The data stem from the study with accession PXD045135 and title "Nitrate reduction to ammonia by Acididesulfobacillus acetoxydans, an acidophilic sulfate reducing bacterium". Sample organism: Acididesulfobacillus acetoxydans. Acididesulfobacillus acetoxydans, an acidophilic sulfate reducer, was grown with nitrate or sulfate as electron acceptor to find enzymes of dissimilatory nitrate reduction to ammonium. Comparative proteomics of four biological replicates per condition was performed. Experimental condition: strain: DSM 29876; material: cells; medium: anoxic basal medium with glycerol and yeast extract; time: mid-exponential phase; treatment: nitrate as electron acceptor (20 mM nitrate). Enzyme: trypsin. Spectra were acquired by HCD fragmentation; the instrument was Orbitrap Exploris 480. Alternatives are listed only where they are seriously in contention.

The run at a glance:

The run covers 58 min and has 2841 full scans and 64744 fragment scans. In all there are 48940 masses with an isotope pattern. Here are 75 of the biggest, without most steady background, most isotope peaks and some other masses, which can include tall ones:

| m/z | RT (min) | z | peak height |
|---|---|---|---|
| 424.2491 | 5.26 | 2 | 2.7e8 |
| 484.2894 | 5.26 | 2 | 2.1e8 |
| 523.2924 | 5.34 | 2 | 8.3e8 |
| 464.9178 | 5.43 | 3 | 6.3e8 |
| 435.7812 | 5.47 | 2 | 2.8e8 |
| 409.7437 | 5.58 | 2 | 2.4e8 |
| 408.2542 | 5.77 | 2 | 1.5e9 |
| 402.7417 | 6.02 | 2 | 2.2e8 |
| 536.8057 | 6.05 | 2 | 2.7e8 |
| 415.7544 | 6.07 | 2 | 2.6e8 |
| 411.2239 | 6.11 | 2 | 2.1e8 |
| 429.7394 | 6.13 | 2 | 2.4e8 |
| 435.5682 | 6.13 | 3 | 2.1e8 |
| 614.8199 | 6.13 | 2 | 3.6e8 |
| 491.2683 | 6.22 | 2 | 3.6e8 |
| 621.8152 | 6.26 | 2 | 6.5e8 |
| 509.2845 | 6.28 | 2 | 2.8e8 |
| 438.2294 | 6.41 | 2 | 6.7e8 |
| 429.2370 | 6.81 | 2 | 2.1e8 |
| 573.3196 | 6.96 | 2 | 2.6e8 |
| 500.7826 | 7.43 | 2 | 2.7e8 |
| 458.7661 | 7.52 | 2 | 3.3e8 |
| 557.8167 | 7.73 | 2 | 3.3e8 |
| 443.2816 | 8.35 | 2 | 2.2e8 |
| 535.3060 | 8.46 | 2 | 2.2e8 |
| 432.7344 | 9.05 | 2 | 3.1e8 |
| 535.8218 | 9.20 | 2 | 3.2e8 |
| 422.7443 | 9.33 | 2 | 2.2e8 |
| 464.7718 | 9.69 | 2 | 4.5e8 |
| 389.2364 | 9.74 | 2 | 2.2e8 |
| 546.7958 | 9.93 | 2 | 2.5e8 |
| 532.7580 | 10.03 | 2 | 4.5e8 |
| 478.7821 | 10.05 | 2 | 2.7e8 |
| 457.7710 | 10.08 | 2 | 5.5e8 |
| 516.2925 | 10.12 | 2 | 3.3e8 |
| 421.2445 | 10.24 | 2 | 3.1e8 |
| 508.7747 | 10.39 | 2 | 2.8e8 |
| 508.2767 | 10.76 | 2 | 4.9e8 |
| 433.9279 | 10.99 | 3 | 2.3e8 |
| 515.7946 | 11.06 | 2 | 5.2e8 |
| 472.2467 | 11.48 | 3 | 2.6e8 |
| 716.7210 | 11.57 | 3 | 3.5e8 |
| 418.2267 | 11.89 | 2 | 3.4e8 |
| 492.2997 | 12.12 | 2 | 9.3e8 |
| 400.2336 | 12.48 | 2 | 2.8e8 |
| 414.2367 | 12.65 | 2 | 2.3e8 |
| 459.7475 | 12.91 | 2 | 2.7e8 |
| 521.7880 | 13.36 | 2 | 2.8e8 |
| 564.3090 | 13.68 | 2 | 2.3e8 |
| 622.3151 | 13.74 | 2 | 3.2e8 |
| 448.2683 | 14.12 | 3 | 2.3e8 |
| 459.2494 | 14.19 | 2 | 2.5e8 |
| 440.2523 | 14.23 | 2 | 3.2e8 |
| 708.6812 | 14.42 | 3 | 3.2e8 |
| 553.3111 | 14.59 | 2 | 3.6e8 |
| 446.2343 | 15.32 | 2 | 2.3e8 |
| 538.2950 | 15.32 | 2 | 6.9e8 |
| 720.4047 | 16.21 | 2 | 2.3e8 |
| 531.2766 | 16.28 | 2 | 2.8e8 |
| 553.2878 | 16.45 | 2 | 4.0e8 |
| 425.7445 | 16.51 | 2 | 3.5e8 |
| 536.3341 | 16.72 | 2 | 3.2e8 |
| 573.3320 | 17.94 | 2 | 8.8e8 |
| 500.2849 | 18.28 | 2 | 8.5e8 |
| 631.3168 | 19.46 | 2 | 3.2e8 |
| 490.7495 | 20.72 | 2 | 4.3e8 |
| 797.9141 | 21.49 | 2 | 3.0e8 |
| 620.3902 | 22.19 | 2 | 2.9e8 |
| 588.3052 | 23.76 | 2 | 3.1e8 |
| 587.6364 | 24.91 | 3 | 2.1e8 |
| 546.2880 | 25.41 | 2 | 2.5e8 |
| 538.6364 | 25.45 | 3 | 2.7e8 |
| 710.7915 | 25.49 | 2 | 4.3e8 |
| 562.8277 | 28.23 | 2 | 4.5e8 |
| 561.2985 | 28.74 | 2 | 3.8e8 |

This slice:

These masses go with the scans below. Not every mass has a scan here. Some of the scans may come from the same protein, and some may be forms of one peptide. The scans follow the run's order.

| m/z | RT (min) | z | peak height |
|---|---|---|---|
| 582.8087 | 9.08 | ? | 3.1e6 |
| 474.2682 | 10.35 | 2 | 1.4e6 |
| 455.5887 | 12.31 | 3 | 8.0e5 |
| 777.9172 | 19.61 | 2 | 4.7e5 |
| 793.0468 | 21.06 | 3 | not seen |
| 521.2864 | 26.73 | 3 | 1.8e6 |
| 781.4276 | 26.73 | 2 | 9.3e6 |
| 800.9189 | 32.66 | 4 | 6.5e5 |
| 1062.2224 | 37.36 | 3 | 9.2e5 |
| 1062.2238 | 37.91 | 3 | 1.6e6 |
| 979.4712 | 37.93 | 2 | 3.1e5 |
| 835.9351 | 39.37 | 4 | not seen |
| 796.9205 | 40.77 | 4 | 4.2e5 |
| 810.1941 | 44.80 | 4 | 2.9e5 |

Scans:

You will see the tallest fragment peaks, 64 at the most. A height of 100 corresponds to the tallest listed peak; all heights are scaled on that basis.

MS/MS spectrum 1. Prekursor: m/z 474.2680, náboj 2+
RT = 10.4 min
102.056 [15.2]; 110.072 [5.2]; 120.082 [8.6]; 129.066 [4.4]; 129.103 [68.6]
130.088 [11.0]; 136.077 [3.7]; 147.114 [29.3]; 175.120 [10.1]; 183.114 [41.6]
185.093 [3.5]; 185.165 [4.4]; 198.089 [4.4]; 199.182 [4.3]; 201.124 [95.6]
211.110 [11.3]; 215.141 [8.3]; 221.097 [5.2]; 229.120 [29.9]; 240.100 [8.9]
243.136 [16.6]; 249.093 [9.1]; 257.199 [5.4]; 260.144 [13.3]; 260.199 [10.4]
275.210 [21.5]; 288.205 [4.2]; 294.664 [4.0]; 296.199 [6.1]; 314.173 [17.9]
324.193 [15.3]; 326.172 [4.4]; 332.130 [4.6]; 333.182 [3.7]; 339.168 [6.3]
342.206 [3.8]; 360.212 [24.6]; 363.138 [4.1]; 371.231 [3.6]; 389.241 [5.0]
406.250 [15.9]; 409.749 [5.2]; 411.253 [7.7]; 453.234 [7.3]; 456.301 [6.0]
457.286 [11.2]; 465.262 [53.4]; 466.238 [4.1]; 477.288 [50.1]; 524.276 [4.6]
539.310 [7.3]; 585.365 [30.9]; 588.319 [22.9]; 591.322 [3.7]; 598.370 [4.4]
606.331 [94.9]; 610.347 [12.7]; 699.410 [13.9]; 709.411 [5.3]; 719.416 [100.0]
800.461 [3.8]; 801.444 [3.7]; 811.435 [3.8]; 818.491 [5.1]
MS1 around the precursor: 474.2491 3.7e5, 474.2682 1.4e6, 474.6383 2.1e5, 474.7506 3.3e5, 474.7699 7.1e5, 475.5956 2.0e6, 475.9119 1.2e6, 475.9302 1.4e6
Potential peptides: {"EVIEAMKK": "99%"}
Peak identities: a1 = 102.056, y1-H2O = 129.103, y1-NH3 = 130.088, y1 = 147.114, a2 = 201.124, b2-H2O = 211.110, IE-CO internal = 215.141, b2 = 229.120, IE internal = 243.136, y2-H2O = 257.199, MK internal = 260.144, y2 = 275.210, y5-H2O++ = 294.664, IEA internal = 314.173, b3-H2O = 324.193, EAM internal = 332.130, b3 = 342.206, y6++ = 360.212, y3 = 406.250, y7++ = 409.749, b4-H2O = 453.234, precursor-H2O++ = 465.262, y4 = 477.288, b5-H2O = 524.276, y5-H2O = 588.319, y5 = 606.331, y6 = 719.416, y7 = 818.491

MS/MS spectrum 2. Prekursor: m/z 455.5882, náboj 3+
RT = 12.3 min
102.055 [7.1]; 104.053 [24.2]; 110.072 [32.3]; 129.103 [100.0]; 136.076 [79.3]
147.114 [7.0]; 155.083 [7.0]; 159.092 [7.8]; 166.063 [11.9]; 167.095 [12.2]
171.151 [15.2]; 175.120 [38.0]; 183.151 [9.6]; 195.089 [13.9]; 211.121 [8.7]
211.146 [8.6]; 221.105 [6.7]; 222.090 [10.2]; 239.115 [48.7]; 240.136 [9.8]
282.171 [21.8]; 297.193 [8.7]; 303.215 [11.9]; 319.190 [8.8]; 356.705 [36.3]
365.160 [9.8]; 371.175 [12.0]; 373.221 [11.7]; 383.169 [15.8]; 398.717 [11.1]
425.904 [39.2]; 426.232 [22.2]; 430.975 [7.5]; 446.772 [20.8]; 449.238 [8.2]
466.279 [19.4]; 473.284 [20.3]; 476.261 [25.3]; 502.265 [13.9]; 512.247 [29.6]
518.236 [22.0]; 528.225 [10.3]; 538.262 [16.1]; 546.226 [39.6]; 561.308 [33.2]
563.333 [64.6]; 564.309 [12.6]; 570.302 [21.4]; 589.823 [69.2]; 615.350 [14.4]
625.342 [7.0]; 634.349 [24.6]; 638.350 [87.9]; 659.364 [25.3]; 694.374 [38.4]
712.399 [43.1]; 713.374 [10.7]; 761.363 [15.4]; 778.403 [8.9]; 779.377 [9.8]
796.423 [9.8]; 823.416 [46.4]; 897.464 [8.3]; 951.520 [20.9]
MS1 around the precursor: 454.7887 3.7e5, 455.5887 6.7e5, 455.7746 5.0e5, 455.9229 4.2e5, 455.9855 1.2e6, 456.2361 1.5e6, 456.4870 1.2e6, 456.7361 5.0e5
Potential peptides: {"PKELTHWQVAR": "90%"}
Peak identities: immonium E = 102.055, immonium H = 110.072, immonium W = 159.092, y1 = 175.120, y6++ = 398.717, y7++ = 449.238, y4 = 473.284, y9++ = 570.302, y10-H2O++ = 625.342, y10++ = 634.349, y5 = 659.364, y6 = 796.423, y7 = 897.464
Probably co-isolated: THSGYPGGLKEMPYKR (4+, m/z 455.99): b2 = 239.115, y2 = 303.215, b4 = 383.169, y3 = 466.279, y4 = 563.333, y5 = 694.374, y6 = 823.416

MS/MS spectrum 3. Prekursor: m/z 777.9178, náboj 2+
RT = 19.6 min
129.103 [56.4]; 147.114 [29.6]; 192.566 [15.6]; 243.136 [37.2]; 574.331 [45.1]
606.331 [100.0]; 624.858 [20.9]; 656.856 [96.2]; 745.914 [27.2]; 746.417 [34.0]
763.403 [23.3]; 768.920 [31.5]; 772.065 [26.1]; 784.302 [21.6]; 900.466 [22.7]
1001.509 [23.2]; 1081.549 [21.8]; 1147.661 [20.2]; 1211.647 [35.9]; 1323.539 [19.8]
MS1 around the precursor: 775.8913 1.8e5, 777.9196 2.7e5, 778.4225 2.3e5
Potential peptides: {"IETPLTHEM[+15.9949]VAGLK": "90%"}
Peak identities: y1-H2O = 129.103, y1 = 147.114, b2 = 243.136, y11-CH4SO++ = 574.331, y11++ = 606.331, y12-CH4SO++ = 624.858, y12++ = 656.856, precursor-CH4SO++ = 745.914, precursor-CH4SO++ isotope = 746.417, y7 = 763.403, precursor-H2O++ = 768.920, y8 = 900.466, y9 = 1001.509, y11-CH4SO = 1147.661, y11 = 1211.647

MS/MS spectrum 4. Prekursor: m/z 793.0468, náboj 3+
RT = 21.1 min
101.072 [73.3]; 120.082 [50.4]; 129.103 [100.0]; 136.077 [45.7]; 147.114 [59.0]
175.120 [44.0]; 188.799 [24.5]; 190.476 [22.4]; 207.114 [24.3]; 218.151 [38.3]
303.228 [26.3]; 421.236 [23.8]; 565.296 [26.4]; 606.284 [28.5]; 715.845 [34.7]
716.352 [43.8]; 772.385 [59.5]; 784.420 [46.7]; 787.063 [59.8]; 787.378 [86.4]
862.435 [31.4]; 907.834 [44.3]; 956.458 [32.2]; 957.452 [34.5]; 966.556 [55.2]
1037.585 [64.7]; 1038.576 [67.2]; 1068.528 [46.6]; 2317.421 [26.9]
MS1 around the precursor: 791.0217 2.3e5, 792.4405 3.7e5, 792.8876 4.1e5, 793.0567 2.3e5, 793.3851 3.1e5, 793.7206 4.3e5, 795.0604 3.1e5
Potential peptides: unidentified

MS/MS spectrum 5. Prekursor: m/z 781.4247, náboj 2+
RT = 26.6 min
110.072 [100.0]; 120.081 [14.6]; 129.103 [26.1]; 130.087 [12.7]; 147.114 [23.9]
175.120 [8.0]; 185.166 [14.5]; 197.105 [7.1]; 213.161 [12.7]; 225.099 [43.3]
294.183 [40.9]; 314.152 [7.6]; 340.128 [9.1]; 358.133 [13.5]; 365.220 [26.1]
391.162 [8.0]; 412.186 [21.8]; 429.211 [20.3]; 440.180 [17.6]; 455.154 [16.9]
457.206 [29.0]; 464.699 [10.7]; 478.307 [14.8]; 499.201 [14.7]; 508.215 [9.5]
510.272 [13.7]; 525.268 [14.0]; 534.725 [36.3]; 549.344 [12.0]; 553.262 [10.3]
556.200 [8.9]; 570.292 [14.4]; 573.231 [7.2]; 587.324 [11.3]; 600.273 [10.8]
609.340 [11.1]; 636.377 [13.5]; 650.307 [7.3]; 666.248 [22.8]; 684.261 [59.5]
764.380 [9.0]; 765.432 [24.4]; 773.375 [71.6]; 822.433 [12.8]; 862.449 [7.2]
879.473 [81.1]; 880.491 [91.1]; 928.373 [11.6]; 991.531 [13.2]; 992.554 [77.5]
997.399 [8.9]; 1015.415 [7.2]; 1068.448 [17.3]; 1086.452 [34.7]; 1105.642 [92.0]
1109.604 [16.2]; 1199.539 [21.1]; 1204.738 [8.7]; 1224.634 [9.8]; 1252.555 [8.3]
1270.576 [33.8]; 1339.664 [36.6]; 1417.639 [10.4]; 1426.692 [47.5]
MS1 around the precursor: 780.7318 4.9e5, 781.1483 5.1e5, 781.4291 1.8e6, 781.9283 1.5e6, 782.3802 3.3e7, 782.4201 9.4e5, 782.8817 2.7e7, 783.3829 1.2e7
Potential peptides: {"AGDNVLINGVVYTAR": "99%"}
Peak identities: y1 = 175.120, b4-H2O = 340.128, b4 = 358.133, a5 = 429.211, b5-NH3 = 440.180, b5 = 457.206, y4 = 510.272, b6-NH3 = 553.262, b6 = 570.292, y5 = 609.340, y7 = 765.432, y8-NH3 = 862.449, y8 = 879.473, y9 = 992.554, y10 = 1105.642
Probably co-isolated: HSDDTQPFSALAFK (2+, m/z 782.38): y1 = 147.114, b2 = 225.099, y2 = 294.183, y3 = 365.220, b4 = 455.154, y4 = 478.307, y5 = 549.344, b5 = 556.200, y6 = 636.377, b6 = 684.261, b9 = 1015.415, b10 = 1086.452, y10 = 1109.604, b11 = 1199.539, y11 = 1224.634, b12 = 1270.576, y12 = 1339.664, b13 = 1417.639, y13 = 1426.692

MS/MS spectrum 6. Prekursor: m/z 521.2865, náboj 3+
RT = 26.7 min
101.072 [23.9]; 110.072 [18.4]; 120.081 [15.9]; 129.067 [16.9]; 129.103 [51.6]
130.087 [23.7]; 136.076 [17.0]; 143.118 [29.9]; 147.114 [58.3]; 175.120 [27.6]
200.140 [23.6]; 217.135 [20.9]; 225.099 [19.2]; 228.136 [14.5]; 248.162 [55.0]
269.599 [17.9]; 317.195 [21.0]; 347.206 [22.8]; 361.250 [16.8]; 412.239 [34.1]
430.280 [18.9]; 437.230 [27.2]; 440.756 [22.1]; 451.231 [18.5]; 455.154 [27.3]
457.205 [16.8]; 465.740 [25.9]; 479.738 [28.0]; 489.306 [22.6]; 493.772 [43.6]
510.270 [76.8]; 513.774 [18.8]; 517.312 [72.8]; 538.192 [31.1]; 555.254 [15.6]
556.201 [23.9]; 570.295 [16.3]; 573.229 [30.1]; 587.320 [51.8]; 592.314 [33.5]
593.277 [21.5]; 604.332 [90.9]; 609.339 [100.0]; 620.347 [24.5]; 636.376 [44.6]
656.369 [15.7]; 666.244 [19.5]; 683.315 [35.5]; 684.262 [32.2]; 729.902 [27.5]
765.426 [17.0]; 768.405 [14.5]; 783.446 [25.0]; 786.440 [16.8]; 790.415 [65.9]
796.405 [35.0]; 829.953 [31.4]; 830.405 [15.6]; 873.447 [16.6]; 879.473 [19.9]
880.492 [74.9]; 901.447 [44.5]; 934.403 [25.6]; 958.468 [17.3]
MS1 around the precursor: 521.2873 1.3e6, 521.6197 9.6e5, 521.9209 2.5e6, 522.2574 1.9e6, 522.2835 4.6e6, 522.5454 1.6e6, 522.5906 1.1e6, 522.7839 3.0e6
Same neutral mass as scan 5, at another charge and at about the same time. Recurring here: that scan's b5, b6, y1, y4, y5, y7 and y8.
Potential peptides: {"AGDNVLINGVVYTAR": "99%"}
Peak identities: a2 = 101.072, b2 = 129.067, immonium Y = 136.076, y1 = 175.120, y3 = 347.206, b5 = 457.205, y4 = 510.270, b6 = 570.295, y5-NH3 = 592.314, y5 = 609.339, y7 = 765.426, y8 = 879.473
Probably co-isolated: HSDDTQPFSALAFK (3+, m/z 521.92): y1 = 147.114, b2 = 225.099, b4 = 455.154, b5 = 556.201, y6 = 636.376, b6 = 684.262, y7 = 783.446

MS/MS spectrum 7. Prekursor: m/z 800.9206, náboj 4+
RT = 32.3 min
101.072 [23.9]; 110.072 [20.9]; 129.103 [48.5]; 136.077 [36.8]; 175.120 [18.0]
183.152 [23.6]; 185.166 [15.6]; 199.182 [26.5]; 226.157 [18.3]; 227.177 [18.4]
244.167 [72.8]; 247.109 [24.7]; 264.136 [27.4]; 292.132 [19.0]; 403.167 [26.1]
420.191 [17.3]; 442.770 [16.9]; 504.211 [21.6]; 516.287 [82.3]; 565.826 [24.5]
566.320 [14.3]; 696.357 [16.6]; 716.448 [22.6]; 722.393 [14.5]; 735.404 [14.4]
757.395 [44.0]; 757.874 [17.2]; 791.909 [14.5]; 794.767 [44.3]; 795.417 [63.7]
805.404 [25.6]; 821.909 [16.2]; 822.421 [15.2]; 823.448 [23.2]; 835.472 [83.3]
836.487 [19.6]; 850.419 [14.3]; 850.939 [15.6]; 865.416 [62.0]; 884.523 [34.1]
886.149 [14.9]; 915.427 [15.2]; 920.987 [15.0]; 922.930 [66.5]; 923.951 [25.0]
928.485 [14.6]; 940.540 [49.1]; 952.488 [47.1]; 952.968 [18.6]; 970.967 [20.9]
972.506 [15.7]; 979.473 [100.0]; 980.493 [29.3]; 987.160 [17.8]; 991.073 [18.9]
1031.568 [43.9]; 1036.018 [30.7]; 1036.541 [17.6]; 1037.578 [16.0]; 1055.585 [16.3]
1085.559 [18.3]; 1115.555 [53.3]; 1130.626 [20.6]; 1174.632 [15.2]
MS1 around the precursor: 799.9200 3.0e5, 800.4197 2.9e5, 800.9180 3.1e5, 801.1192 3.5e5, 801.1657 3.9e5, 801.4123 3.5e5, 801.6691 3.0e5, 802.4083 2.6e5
Potential peptides: {"LIVKDFPAM[+15.9949]VIIDSEGNNLYETGKAQYR": "99%"}
Peak identities: immonium Q = 101.072, immonium Y = 136.077, y1 = 175.120, a2 = 199.182, b2 = 227.177, QY-CO internal = 264.136, QY internal = 292.132, b8++ = 442.770, b9++ = 516.287, b10++ = 565.826, y6 = 722.393, y14++ = 821.909, y7 = 823.448, y15++ = 865.416, b8 = 884.523, b17-H2O++ = 920.987, y16++ = 922.930, y8 = 952.488, y17-NH3++ = 970.967, y17++ = 979.473, b9 = 1031.568, y18++ = 1036.018, y19++ = 1085.559, y9 = 1115.555, b10 = 1130.626

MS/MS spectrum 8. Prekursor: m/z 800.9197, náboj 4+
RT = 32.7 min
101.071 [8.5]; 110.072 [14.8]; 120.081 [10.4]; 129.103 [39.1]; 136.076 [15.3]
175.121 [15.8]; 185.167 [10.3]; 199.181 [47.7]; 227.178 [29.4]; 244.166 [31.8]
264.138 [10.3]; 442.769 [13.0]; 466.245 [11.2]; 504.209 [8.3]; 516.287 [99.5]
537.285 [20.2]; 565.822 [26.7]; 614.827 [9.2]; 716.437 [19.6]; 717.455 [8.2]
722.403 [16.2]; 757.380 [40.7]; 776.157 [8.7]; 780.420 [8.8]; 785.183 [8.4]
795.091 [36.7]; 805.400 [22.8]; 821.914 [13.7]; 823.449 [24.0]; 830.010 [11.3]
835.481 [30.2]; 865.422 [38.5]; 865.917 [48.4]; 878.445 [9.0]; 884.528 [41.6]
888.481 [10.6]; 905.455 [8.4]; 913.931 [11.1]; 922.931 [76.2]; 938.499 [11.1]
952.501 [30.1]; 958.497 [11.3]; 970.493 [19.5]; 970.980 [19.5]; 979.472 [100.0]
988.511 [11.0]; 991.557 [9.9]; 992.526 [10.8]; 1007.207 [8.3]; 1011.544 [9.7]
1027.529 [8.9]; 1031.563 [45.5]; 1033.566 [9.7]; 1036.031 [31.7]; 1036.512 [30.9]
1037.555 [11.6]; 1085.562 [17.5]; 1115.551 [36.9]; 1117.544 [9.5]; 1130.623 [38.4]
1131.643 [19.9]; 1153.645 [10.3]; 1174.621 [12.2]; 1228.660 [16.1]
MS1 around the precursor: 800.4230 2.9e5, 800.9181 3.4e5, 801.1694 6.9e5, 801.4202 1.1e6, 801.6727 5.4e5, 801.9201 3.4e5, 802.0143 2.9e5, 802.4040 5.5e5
The same precursor as scan 7 and at about the same time. Recurring here: that scan's y8, y9, y14++, y15++, y16++, y17++, y18++ and y19++.
Potential peptides: {"LIVKDFPAM[+15.9949]VIIDSEGNNLYETGKAQYR": "99%"}
Peak identities: immonium Q = 101.071, immonium F = 120.081, immonium Y = 136.076, y1 = 175.121, a2 = 199.181, b2 = 227.178, b8++ = 442.769, y3 = 466.245, b9++ = 516.287, y4 = 537.285, b10++ = 565.822, y10++ = 614.827, b6 = 716.437, y6 = 722.403, y13++ = 757.380, y14++ = 821.914, y7 = 823.449, y15++ = 865.422, y15++ isotope = 865.917, b8 = 884.528, y16-H2O++ = 913.931, y16++ = 922.931, y8 = 952.501, y17-NH3++ = 970.980, y17++ = 979.472, b9 = 1031.563, y18++ = 1036.031, y19++ = 1085.562, y9 = 1115.551, b10 = 1130.623, y10 = 1228.660

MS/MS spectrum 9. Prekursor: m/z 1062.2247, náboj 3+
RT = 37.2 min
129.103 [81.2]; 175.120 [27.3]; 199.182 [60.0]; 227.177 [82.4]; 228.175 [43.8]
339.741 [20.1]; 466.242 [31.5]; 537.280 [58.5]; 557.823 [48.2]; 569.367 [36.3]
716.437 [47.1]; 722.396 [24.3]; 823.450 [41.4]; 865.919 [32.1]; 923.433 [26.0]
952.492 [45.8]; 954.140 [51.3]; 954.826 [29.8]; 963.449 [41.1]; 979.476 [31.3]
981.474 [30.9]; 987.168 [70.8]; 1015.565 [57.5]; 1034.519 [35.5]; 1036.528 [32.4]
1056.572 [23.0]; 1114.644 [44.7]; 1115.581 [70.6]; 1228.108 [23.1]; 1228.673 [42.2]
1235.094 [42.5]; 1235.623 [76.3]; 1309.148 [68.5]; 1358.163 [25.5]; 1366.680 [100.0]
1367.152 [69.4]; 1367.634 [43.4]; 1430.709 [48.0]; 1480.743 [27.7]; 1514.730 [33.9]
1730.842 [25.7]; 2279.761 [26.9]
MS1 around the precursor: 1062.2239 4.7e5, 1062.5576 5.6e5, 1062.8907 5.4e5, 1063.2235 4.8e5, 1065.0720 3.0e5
Against scan 8, the neutral mass is about 16.00 Da lighter. The peaks in common include scan 8's b6, y1, y3, y4, y6, y7, y8 and y17++. Shifted by that mass, divided by the ion's charge: that scan's b9 to 1015.565, b10 to 1114.644, b10++ to 557.823.
Potential peptides: {"LIVKDFPAMVIIDSEGNNLYETGKAQYR": "90%"}
Peak identities: y1 = 175.120, a2 = 199.182, b2 = 227.177, y3 = 466.242, y4 = 537.280, b10++ = 557.823, b5 = 569.367, b6 = 716.437, y6 = 722.396, y7 = 823.450, y8 = 952.492, y17++ = 979.476, b9 = 1015.565, b10 = 1114.644, y22++ = 1235.094

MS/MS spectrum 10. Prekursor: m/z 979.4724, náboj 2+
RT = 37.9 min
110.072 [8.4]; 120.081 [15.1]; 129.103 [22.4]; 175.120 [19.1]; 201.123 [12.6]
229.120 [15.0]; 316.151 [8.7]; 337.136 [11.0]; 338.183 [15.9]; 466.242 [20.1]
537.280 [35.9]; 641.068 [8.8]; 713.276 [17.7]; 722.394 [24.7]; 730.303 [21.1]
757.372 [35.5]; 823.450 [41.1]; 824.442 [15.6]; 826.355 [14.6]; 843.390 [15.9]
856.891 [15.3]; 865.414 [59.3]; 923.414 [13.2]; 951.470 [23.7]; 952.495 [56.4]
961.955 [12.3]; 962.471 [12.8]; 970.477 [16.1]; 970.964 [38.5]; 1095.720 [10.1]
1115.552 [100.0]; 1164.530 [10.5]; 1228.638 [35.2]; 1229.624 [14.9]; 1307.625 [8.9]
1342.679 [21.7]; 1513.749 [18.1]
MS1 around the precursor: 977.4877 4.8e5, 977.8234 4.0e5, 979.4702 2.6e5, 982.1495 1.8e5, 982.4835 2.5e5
Compared with scan 9, this peptide measures about 1226.72 Da lighter. The peaks in common include that scan's y1, y3, y4, y6, y7 and y8.
Potential peptides: {"IDSEGNNLYETGKAQYR": "99%"}
Peak identities: y1 = 175.120, a2 = 201.123, b2 = 229.120, b3 = 316.151, y2 = 338.183, y3 = 466.242, y4 = 537.280, b7-NH3 = 713.276, y6 = 722.394, b7 = 730.303, y13++ = 757.372, y7 = 823.450, b8-NH3 = 826.355, b8 = 843.390, y15++ = 865.414, y8 = 952.495, precursor-NH3++ = 970.964, y9 = 1115.552, y10 = 1228.638, y11 = 1342.679, y13 = 1513.749

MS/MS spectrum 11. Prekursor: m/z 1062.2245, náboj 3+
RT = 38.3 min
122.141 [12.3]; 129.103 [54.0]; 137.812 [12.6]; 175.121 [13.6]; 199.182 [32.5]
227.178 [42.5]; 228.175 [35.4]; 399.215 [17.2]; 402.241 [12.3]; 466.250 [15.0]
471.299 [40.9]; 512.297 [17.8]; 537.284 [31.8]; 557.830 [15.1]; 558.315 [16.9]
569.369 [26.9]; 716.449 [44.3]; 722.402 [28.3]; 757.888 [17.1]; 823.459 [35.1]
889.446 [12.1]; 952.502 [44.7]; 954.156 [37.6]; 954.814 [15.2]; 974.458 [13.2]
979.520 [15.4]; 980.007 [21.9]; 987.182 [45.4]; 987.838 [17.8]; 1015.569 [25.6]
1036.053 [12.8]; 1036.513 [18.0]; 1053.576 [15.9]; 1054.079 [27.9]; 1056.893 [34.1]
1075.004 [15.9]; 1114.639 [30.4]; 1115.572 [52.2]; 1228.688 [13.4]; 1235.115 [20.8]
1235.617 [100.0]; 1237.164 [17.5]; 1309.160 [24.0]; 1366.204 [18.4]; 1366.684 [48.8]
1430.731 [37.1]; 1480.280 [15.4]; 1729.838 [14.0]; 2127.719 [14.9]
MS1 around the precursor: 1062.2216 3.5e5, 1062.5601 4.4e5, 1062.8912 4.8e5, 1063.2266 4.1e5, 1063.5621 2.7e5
Same precursor as scan 9. Recurring here: that scan's b10++, y1, y3, y4, y6, y7, y8 and y22++.
Potential peptides: {"LIVKDFPAMVIIDSEGNNLYETGKAQYR": "90%"}
Peak identities: y1 = 175.121, a2 = 199.182, b2 = 227.178, y3 = 466.250, PAMVI internal = 512.297, y4 = 537.284, b10++ = 557.830, b5 = 569.369, b6 = 716.449, y6 = 722.402, y7 = 823.459, y8 = 952.502, b9 = 1015.569, b10 = 1114.639, y9 = 1115.572, y22++ = 1235.115, y15 = 1729.838

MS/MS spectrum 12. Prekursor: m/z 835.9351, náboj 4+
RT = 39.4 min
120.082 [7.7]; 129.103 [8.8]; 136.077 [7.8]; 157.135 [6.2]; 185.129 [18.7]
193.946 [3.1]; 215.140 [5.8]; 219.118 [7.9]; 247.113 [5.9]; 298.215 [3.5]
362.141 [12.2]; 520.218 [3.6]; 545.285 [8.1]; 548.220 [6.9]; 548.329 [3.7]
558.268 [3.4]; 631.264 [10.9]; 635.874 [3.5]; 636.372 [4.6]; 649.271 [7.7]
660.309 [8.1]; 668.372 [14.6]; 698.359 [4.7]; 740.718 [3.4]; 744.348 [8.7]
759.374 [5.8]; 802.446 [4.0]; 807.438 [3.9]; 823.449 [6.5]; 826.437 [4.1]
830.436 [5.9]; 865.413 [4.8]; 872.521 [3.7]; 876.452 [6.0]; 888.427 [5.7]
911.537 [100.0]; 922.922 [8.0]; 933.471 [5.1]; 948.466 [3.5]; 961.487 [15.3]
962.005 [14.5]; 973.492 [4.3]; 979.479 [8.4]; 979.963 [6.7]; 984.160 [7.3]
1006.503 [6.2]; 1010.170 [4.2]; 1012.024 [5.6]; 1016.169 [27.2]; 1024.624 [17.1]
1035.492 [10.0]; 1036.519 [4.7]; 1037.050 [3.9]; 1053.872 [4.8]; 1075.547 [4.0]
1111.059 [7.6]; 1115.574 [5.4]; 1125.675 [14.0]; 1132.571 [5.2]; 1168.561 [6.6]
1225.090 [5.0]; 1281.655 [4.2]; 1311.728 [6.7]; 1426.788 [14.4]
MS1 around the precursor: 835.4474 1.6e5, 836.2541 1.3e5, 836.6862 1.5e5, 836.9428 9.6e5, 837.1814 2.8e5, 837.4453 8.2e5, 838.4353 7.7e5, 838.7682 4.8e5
Relative to scan 11, this peptide measures about 156.06 Da heavier. The peaks in common include scan 11's y7. Moved by the same mass, divided by the ion's charge: that scan's b6 to 872.521 (b7 here), b10++ to 635.874 (b11++ here).
Potential peptides: {"RLIVKDFPAMVIIDSEGNNLYETGKAQYR": "90%"}
Peak identities: immonium F = 120.082, immonium Y = 136.077, y9++ = 558.268, b11++ = 635.874, b11++ isotope = 636.372, y7 = 823.449, y15++ = 865.413, b7 = 872.521, y16++ = 922.922, y17++ = 979.479
Probably co-isolated: IAIPSNGELLDAHFGRAQAFTVFEVDGNQAR (4+, m/z 836.68): b2 = 185.129, b3 = 298.215, y6 = 660.309, y7 = 759.374, y9 = 1035.492

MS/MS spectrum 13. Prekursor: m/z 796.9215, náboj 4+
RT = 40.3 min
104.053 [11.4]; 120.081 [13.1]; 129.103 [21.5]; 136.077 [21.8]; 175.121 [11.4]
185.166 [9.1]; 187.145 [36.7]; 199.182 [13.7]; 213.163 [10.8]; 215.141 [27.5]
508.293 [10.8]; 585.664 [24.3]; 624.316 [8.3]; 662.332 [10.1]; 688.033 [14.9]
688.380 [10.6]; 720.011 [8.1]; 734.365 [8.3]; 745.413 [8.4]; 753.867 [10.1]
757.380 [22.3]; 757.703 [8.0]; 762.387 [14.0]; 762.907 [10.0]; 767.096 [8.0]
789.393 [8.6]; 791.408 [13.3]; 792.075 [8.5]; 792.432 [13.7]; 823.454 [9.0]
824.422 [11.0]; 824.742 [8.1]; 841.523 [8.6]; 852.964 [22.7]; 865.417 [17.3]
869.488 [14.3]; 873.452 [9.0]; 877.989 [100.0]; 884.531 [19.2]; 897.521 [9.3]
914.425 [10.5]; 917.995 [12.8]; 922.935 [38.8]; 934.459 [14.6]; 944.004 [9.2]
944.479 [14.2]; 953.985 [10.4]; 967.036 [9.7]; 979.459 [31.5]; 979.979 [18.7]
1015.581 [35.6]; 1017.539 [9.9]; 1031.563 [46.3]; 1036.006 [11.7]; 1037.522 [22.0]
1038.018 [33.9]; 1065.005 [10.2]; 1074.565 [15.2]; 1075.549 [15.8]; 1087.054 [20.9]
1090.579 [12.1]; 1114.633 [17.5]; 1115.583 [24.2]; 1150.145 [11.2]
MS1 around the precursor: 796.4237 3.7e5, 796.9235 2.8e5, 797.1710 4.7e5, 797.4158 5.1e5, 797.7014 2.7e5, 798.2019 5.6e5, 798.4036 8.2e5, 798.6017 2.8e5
The same neutral mass as scan 9, in a different charge state, but 3 min later. Shared peaks include that scan's b9, b10, y1, y7 and y17++.
Potential peptides: {"LIVKDFPAMVIIDSEGNNLYETGKAQYR": "90%"}
Peak identities: immonium M = 104.053, immonium F = 120.081, immonium Y = 136.077, y1 = 175.121, a2 = 199.182, b9++ = 508.293, y13++ = 757.380, y21+++ = 791.408, precursor-H2O++++ = 792.432, y7 = 823.454, y15++ = 865.417, b8 = 884.531, y16-NH3++ = 914.425, y16++ = 922.935, y8-H2O = 934.459, y17++ = 979.459, b9 = 1015.581, y18++ = 1036.006, b10 = 1114.633

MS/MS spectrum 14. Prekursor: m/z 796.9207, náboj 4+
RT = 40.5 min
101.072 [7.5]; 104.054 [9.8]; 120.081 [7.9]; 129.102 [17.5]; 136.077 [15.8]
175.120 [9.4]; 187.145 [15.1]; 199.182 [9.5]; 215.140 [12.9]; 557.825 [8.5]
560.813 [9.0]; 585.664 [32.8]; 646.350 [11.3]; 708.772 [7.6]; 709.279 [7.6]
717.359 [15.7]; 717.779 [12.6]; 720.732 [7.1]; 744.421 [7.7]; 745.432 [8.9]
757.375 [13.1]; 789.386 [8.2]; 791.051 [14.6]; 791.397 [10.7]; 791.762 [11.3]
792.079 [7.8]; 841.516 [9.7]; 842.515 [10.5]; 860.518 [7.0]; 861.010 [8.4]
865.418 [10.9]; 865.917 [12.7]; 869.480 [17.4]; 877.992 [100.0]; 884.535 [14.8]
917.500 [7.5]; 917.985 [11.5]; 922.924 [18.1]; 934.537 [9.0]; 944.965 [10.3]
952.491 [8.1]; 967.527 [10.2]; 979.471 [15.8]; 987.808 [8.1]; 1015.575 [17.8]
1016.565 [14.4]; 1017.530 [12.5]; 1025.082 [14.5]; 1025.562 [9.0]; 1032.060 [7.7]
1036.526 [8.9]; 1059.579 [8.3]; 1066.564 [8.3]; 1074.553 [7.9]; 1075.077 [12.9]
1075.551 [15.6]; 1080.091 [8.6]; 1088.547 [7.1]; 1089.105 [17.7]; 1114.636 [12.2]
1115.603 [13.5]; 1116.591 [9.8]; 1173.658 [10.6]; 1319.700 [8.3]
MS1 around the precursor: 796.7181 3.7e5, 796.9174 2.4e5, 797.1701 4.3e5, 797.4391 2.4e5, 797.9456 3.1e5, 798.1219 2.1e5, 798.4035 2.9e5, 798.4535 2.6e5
The same neutral mass as scan 9, at another charge, but 3 min later. Shared peaks include that scan's b9, b10, b10++, y1, y8 and y17++.
Potential peptides: {"LIVKDFPAMVIIDSEGNNLYETGKAQYR": "90%"}
Peak identities: immonium Q = 101.072, immonium M = 104.054, immonium F = 120.081, immonium Y = 136.077, y1 = 175.120, a2 = 199.182, b10++ = 557.825, y13++ = 757.375, y21+++ = 791.397, y15++ = 865.418, y15++ isotope = 865.917, b8 = 884.535, y16++ = 922.924, y8 = 952.491, y17++ = 979.471, b9 = 1015.575, b10 = 1114.636

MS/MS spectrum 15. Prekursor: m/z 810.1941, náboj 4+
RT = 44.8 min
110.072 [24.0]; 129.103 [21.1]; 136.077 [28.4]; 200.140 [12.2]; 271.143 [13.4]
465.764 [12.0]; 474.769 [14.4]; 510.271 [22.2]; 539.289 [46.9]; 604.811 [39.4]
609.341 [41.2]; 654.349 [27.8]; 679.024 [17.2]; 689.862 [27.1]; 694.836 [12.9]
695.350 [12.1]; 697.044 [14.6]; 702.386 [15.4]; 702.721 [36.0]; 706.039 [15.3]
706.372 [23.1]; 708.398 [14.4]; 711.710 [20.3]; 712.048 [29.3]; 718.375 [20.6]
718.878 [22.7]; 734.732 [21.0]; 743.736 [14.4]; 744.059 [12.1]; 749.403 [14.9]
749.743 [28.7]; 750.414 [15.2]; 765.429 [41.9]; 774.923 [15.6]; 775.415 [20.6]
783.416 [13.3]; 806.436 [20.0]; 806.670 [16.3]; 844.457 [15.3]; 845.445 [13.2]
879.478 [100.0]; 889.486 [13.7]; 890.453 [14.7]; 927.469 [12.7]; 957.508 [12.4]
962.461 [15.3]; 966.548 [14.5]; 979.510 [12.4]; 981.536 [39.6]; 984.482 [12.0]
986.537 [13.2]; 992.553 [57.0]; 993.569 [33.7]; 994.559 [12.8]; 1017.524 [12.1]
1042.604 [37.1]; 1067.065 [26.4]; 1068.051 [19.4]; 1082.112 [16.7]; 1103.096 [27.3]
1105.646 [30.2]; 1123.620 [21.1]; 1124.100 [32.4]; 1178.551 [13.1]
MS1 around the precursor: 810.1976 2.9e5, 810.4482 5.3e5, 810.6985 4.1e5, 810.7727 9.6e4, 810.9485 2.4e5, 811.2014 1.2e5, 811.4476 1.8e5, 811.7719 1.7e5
Compared with scan 6, this peptide measures about 1675.91 Da heavier. The peaks in common include scan 6's y4, y5, y7 and y8.
Potential peptides: {"RIETPLTHEMVAGLKAGDNVLINGVVYTAR": "99%"}
Peak identities: immonium H = 110.072, immonium Y = 136.077, KA internal = 200.140, NGV internal = 271.143, b8-H2O++ = 465.764, b8++ = 474.769, y4 = 510.271, b9++ = 539.289, b10++ = 604.811, y5 = 609.341, b11++ = 654.349, b12++ = 689.862, y6 = 708.398, b20+++ = 711.710, b20+++ isotope = 712.048, b13++ = 718.375, b13++ isotope = 718.878, b21+++ = 749.403, b21+++ isotope = 749.743, y7 = 765.429, b14++ = 774.923, y8 = 879.478, y9 = 992.553, b19++ = 1017.524, b20++ = 1067.065, y10 = 1105.646, b21++ = 1123.620

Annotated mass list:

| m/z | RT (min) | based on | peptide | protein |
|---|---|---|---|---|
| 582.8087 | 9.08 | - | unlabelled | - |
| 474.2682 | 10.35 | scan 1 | EVIEAMKK | Fumarate hydratase (A0A8S0W1L4) |
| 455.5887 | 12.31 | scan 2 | PKELTHWQVAR | Phospholipase C/D (A0A8S0W3V5) |
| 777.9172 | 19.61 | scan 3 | IETPLTHEM[+15.9949]VAGLK | Fumarate hydratase (A0A8S0W1L4) |
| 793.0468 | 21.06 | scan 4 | unlabelled | - |
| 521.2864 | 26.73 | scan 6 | AGDNVLINGVVYTAR | Fumarate hydratase (A0A8S0W1L4) |
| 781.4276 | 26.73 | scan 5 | AGDNVLINGVVYTAR | Fumarate hydratase (A0A8S0W1L4) |
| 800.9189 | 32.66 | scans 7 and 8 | LIVKDFPAM[+15.9949]VIIDSEGNNLYETGKAQYR | Fumarate hydratase (A0A8S0W1L4) |
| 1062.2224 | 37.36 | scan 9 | LIVKDFPAMVIIDSEGNNLYETGKAQYR | Fumarate hydratase (A0A8S0W1L4) |
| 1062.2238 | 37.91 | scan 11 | LIVKDFPAMVIIDSEGNNLYETGKAQYR | Fumarate hydratase (A0A8S0W1L4) |
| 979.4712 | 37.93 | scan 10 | IDSEGNNLYETGKAQYR | Fumarate hydratase (A0A8S0W1L4) |
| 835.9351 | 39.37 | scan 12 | RLIVKDFPAMVIIDSEGNNLYETGKAQYR | Fumarate hydratase (A0A8S0W1L4) |
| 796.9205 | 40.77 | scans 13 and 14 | LIVKDFPAMVIIDSEGNNLYETGKAQYR | Fumarate hydratase (A0A8S0W1L4) |
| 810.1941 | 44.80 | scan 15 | RIETPLTHEMVAGLKAGDNVLINGVVYTAR | Fumarate hydratase (A0A8S0W1L4) |

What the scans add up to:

- Scans 1, 3, 5, 6, 7, 8, 9, 10, 11, 12, 13, 14 and 15: 7 peptides of Fumarate hydratase (DEACI_0124, A0A8S0W1L4). These scans cover residues 6-35, 110-117 and 155-183 of its 185 residues.